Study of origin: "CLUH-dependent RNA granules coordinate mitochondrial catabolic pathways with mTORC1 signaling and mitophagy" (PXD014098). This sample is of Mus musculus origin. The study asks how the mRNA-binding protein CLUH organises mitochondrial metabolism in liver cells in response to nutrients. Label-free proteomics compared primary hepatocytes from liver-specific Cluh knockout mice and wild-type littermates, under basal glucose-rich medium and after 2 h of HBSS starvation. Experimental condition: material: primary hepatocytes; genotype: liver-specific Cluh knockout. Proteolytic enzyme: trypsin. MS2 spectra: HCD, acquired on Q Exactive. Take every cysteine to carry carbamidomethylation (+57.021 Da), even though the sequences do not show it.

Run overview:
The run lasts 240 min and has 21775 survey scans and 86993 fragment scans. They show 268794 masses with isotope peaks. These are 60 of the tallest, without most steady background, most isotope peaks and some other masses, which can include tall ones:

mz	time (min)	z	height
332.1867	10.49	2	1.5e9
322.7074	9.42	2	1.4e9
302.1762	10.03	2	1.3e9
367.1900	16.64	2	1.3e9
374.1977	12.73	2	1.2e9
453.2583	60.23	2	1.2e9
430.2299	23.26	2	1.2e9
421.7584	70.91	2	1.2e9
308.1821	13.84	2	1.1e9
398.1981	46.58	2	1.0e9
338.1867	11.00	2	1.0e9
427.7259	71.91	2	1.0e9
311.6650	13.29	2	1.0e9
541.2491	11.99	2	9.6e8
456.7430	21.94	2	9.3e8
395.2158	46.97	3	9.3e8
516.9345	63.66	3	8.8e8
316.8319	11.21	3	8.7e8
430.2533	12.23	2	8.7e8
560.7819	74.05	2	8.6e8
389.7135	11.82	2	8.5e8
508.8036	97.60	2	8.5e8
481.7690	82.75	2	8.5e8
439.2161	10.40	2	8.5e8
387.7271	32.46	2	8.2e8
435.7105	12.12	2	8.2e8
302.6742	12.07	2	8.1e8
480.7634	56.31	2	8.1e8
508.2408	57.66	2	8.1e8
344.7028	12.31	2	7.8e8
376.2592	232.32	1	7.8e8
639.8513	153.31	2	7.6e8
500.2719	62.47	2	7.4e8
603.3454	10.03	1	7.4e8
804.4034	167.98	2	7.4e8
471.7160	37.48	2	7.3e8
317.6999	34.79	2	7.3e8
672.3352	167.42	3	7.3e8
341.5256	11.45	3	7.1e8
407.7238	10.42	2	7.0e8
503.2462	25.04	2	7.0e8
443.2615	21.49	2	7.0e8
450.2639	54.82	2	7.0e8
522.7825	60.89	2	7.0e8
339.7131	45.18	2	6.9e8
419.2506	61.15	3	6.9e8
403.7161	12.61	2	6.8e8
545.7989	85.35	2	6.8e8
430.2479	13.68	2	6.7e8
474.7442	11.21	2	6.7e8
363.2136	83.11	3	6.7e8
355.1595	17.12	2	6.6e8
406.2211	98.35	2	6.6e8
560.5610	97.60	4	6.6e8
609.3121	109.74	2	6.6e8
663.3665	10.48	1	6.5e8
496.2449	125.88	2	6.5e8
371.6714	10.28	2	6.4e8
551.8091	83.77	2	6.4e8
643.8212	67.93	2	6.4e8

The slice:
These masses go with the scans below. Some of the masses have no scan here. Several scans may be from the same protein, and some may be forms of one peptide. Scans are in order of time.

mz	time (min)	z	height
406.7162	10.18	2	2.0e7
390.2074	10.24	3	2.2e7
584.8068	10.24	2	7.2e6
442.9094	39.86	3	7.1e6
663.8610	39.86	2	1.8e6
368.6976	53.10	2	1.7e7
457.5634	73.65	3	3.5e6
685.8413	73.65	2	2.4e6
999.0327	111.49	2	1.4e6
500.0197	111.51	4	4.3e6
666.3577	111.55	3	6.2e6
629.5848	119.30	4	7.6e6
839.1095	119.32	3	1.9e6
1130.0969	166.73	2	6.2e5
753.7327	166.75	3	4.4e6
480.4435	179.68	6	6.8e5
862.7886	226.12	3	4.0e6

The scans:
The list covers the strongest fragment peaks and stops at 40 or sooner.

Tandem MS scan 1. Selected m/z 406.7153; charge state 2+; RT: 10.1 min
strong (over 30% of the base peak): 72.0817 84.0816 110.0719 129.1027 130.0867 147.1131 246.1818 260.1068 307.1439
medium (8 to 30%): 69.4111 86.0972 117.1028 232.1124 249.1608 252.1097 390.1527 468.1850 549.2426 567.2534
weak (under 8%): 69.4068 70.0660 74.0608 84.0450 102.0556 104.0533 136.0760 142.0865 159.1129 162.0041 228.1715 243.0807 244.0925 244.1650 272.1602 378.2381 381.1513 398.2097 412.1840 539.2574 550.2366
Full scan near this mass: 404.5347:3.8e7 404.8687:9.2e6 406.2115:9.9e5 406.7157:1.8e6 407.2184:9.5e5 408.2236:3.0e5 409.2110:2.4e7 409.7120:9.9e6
Identified fragments: 147.1131 [y1], 246.1818 [y2], 252.1097 [b2], 381.1513 [b3], 468.1850 [b4], 567.2534 [b5], 129.1027 [y1-H2O], 130.0867 [y1-NH3], 228.1715 [y2-H2O], 272.1602 [y5-H2O++], 549.2426 [b5-H2O], 539.2574 [a5], 244.0925 [internal NE], 72.0817 [immonium V], 84.0450 [immonium E-H2O], 84.0816 [immonium K-NH3], 102.0556 [immonium E], 110.0719 [immonium H]
Putative peptide: HNESVVK (confident)

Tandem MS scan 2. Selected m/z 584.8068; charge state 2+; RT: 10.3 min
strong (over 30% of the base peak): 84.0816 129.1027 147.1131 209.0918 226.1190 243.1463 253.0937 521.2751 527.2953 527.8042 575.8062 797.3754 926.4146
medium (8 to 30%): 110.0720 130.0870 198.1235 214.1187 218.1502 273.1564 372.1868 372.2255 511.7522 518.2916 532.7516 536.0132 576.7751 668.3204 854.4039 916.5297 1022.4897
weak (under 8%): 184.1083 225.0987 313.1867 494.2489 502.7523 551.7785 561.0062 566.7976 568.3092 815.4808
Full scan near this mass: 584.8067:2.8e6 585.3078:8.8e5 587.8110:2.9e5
Identified fragments: 147.1131 [y1], 218.1502 [y2], 372.2255 [y4], 815.4808 [y8], 916.5297 [y9], 527.2953 [y10++], 253.0937 [b2], 797.3754 [b7], 854.4039 [b8], 1022.4897 [b10], 511.7522 [b10++], 129.1027 [y1-H2O], 130.0870 [y1-NH3], 518.2916 [y10-H2O++], 502.7523 [b10-H2O++], 225.0987 [a2], 575.8062 [precursor-H2O++], 226.1190 [internal GPA], 84.0816 [immonium K-NH3], 110.0720 [immonium H]
Putative peptide: DHTVRSTGPAK (confident)

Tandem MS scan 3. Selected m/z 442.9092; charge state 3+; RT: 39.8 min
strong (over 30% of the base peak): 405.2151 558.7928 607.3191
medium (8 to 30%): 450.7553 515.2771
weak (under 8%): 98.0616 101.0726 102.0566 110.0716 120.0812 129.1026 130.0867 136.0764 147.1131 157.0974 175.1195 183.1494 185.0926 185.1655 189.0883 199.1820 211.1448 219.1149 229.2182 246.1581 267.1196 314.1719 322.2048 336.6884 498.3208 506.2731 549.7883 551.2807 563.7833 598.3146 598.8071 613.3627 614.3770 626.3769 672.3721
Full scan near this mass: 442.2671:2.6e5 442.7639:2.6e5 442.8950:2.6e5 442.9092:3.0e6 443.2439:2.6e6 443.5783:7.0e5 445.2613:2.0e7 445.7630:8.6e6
Identified fragments: 175.1195 [y1], 246.1581 [y2], 322.2048 [y5++], 450.7553 [y7++], 515.2771 [y8++], 558.7928 [y9++], 607.3191 [y10++], 405.2151 [y10+++], 211.1448 [b2], 498.3208 [y4-NH3], 626.3769 [y5-NH3], 506.2731 [y8-H2O++], 549.7883 [y9-H2O++], 598.3146 [y10-H2O++], 598.8071 [y10-NH3++], 183.1494 [a2], 157.0974 [internal PS-CO], 185.0926 [internal PS], 101.0726 [immonium Q], 102.0566 [immonium E]
Putative peptide: IPSEQEQLRAR (confident)

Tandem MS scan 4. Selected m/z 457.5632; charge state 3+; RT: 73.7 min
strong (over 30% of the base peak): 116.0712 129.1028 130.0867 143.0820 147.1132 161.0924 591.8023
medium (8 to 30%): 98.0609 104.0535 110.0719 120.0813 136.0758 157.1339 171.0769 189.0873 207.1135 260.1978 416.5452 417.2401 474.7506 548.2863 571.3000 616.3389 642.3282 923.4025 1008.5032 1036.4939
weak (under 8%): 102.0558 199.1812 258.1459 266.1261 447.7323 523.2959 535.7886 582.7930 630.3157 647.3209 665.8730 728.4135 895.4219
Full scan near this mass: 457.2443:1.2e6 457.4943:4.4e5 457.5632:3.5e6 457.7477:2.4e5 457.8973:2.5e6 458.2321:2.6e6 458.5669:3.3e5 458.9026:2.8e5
Identified fragments: 147.1132 [y1], 260.1978 [y2], 417.2401 [y7++], 474.7506 [y8++], 548.2863 [y9++], 591.8023 [y10++], 642.3282 [y11++], 189.0873 [b2], 129.1028 [y1-H2O], 130.0867 [y1-NH3], 582.7930 [y10-H2O++], 171.0769 [b2-H2O], 161.0924 [a2], 104.0535 [immonium M], 120.0813 [immonium F]
Putative peptide: STSFDRMQSALK (confident)

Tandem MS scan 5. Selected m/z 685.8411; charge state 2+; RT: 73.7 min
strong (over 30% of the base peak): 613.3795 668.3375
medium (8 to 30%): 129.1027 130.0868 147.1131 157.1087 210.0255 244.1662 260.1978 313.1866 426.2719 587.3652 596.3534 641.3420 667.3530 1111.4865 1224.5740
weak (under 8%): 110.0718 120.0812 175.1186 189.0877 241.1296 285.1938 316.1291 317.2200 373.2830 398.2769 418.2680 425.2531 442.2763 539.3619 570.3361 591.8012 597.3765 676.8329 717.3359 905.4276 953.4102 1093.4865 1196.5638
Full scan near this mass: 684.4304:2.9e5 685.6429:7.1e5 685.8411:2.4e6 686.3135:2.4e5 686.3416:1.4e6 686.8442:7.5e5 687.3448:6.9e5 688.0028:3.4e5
The same neutral mass as scan 4, at another charge and at about the same time. Recurring here: scan 4's b2, y1, y2 and y10++.
Identified fragments: 147.1131 [y1], 260.1978 [y2], 418.2680 [y4], 591.8012 [y10++], 189.0877 [b2], 953.4102 [b8], 1111.4865 [b10], 1224.5740 [b11], 129.1027 [y1-H2O], 130.0868 [y1-NH3], 1093.4865 [b10-H2O], 676.8329 [precursor-H2O++], 120.0812 [immonium F]
Putative peptide: STSFDRMQSALK (fairly confident)

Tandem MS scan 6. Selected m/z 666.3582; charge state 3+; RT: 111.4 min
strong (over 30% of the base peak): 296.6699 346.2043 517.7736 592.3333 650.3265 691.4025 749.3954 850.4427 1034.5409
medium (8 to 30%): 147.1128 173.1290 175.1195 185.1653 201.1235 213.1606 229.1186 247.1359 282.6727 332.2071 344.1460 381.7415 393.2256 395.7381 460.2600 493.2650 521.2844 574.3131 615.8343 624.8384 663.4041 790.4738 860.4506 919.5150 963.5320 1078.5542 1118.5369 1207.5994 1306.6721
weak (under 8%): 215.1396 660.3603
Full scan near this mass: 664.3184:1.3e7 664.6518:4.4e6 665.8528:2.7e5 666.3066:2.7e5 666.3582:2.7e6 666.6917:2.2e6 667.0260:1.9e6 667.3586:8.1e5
Identified fragments: 175.1195 [y1], 393.2256 [y3], 521.2844 [y4], 650.3265 [y5], 749.3954 [y6], 850.4427 [y7], 963.5320 [y8], 1078.5542 [y9], 1207.5994 [y10], 1306.6721 [y11], 493.2650 [b5], 247.1359 [b5++], 592.3333 [b6], 296.6699 [b6++], 691.4025 [b7], 346.2043 [b7++], 790.4738 [b8], 395.7381 [b8++], 919.5150 [b9], 460.2600 [b9++], 1034.5409 [b10], 517.7736 [b10++], 574.3131 [b11++], 624.8384 [b12++], 615.8343 [b12-H2O++], 663.4041 [a7], 660.3603 [precursor-H2O+++], 173.1290 [internal TV-CO], 201.1235 [internal TV], 215.1396 [internal IT], 229.1186 [internal VE], 344.1460 [internal VED]
Putative peptide: ARAHGVVVEDITVEQAFR (confident)

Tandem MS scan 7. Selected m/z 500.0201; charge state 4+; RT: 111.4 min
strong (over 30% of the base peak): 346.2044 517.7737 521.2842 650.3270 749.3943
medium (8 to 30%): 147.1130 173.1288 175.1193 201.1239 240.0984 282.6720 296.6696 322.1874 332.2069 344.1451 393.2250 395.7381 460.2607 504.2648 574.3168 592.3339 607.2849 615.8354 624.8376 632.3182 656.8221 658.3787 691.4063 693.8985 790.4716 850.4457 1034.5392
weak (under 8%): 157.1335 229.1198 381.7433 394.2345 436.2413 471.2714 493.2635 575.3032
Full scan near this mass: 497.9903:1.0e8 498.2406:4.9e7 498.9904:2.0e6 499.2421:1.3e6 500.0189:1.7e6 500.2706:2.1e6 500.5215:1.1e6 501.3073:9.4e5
Same neutral mass as scan 6, at another charge and at about the same time. Shared peaks include that scan's b11++, b12++, y1, y3, y4, y5, y6 and y7.
Identified fragments: 175.1193 [y1], 322.1874 [y2], 393.2250 [y3], 521.2842 [y4], 650.3270 [y5], 749.3943 [y6], 850.4457 [y7], 436.2413 [b4], 493.2635 [b5], 592.3339 [b6], 296.6696 [b6++], 691.4063 [b7], 346.2044 [b7++], 790.4716 [b8], 395.7381 [b8++], 460.2607 [b9++], 1034.5392 [b10], 517.7737 [b10++], 574.3168 [b11++], 624.8376 [b12++], 632.3182 [y5-H2O], 575.3032 [b6-NH3], 615.8354 [b12-H2O++], 173.1288 [internal TV-CO], 201.1239 [internal TV], 229.1198 [internal VE], 344.1451 [internal VED]
Putative peptide: ARAHGVVVEDITVEQAFR (confident)

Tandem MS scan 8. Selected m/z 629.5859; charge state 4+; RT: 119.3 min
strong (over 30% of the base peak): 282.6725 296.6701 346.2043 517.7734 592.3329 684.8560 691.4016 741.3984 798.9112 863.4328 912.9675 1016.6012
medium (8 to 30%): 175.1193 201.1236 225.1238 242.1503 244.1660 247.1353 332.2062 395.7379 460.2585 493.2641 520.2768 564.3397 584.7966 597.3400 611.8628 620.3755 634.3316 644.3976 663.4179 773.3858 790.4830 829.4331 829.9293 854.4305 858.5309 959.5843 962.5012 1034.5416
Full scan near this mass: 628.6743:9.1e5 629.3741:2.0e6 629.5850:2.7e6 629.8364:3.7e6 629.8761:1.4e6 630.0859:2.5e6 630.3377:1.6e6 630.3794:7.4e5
Relative to scan 6, this peptide measures about 518.26 Da heavier. The peaks in common include scan 6's b6++, b7, b7++, b8++, b9++, b10, b10++ and y1.
Identified fragments: 175.1193 [y1], 520.2768 [y8++], 584.7966 [y9++], 634.3316 [y10++], 684.8560 [y11++], 741.3984 [y12++], 798.9112 [y13++], 863.4328 [y14++], 912.9675 [y15++], 962.5012 [y16++], 493.2641 [b5], 247.1353 [b5++], 592.3329 [b6], 296.6701 [b6++], 691.4016 [b7], 346.2043 [b7++], 395.7379 [b8++], 460.2585 [b9++], 1034.5416 [b10], 517.7734 [b10++], 854.4305 [y14-H2O++], 829.4331 [b16-H2O++], 829.9293 [b16-NH3++], 564.3397 [a6], 201.1236 [internal TV]
Putative peptide: ARAHGVVVEDITVEQAFRQAYR (confident)

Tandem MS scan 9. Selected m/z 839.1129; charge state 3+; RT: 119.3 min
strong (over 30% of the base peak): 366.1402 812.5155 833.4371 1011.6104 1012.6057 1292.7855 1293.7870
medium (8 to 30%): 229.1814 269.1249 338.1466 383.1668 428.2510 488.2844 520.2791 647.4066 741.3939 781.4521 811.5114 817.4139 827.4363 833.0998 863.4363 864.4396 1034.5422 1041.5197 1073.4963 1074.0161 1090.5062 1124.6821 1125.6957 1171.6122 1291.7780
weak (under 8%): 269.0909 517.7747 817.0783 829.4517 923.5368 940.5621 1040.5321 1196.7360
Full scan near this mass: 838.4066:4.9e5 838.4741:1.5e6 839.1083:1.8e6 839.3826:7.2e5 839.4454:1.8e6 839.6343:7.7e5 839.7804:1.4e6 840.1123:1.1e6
The same neutral mass as scan 8, in a different charge state and at about the same time. Shared peaks include that scan's b10, b10++, y8++, y12++ and y14++.
Identified fragments: 520.2791 [y8++], 741.3939 [y12++], 863.4363 [y14++], 1034.5422 [b10], 517.7747 [b10++], 829.4517 [b16-H2O++], 833.0998 [precursor-H2O+++], 833.4371 [precursor-NH3+++]
Putative peptide: ARAHGVVVEDITVEQAFRQAYR (tentative)

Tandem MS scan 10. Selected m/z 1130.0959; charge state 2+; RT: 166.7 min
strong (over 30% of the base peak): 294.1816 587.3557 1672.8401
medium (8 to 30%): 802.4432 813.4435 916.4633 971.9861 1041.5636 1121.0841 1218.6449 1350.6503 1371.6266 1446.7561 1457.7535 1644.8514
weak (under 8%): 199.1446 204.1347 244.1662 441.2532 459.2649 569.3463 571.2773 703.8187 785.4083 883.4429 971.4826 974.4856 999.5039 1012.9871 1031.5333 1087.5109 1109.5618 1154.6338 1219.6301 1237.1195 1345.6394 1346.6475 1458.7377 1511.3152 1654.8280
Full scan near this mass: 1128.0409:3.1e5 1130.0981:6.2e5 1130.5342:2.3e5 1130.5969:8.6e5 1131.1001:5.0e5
Identified fragments: 294.1816 [y2], 587.3557 [y5], 802.4432 [y7], 1218.6449 [y11], 1446.7561 [y13], 813.4435 [b7], 1041.5636 [b9], 1154.6338 [b10], 1457.7535 [b13], 1672.8401 [b15], 785.4083 [y7-NH3], 971.4826 [y17-H2O++], 971.9861 [y17-NH3++], 1654.8280 [b15-H2O], 974.4856 [b18-H2O++], 1644.8514 [a15], 1121.0841 [precursor-H2O++], 441.2532 [internal PPVF]
Putative peptide: VSLERLDLDLTSDSQPPVFK (fairly confident)

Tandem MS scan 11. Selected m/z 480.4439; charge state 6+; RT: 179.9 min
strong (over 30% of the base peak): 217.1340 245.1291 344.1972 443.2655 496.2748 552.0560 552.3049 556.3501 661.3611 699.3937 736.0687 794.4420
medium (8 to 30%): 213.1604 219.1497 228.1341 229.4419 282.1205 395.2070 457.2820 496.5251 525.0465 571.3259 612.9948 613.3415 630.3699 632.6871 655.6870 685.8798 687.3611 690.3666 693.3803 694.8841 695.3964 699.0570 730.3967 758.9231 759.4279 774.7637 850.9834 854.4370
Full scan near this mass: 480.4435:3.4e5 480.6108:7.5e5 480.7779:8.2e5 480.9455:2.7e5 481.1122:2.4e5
Identified fragments: -
Putative peptide: no reliable match

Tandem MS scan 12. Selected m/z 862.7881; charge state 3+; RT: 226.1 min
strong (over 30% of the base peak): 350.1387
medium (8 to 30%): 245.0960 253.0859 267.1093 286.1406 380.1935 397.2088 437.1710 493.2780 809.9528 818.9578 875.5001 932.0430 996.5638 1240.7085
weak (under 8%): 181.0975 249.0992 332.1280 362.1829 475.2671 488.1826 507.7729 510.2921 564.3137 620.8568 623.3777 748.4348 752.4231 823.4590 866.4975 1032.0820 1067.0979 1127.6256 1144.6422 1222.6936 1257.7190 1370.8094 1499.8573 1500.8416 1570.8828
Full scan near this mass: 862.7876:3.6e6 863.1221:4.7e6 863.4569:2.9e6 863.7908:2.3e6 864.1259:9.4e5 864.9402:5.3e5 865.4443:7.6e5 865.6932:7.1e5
Identified fragments: 253.0859 [y2], 350.1387 [y3], 437.1710 [y4], 267.1093 [b2], 380.1935 [b3], 493.2780 [b4], 507.7729 [b9++], 1127.6256 [b10], 564.3137 [b10++], 1240.7085 [b11], 620.8568 [b11++], 818.9578 [b15++], 875.5001 [b16++], 932.0430 [b17++], 996.5638 [b18++], 1032.0820 [b19++], 286.1406 [y3-CH4SO], 332.1280 [y3-H2O], 249.0992 [b2-H2O], 362.1829 [b3-H2O], 475.2671 [b4-H2O], 1222.6936 [b11-H2O], 809.9528 [b15-H2O++], 866.4975 [b16-H2O++], 245.0960 [internal PM(+15.99)], 397.2088 [internal PALD], 510.2921 [internal PALDL], 623.3777 [internal PALDLL]
Putative peptide: EHILPSLSHLLPALDLLEASSPM(+15.99)S (confident)

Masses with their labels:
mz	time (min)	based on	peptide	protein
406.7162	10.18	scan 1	HNESVVK	Psmd14
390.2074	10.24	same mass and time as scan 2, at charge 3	DHTVRSTGPAK	Trim28
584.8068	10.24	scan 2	DHTVRSTGPAK	Trim28
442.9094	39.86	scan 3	IPSEQEQLRAR	Upf1
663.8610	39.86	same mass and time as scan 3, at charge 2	IPSEQEQLRAR	Upf1
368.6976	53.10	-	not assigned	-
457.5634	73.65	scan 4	STSFDRMQSALK	Upf1
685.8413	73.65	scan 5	STSFDRMQSALK	Upf1
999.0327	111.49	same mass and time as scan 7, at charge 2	ARAHGVVVEDITVEQAFR	Hdhd3
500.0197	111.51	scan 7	ARAHGVVVEDITVEQAFR	Hdhd3
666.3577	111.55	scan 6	ARAHGVVVEDITVEQAFR	Hdhd3
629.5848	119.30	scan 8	ARAHGVVVEDITVEQAFRQAYR	Hdhd3
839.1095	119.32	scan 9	ARAHGVVVEDITVEQAFRQAYR (uncertain)	Hdhd3, if the peptide is right
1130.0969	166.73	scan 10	VSLERLDLDLTSDSQPPVFK	Trim28
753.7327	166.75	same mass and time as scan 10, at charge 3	VSLERLDLDLTSDSQPPVFK	Trim28
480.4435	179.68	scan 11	not assigned	-
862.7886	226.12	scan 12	EHILPSLSHLLPALDLLEASSPM(+15.99)S	Hdhd3

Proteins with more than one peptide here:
- Scans 2 and 10: 2 peptides of Transcription intermediary factor 1-beta (Trim28, Q62318). These scans cover residues 190-200 and 488-507 of its 834 residues.
- Scans 3, 4 and 5: 2 peptides of Regulator of nonsense transcripts 1 (Upf1, Q9EPU0). These scans cover residues 240-250 and 423-434 of its 1124 residues.
- Scans 6, 7, 8 and 12: 3 peptides of Haloacid dehalogenase-like hydrolase domain-containing protein 3 (Hdhd3, Q9CYW4). These scans cover residues 33-54 and 228-251 of its 251 residues. Scan 9 may belong here too.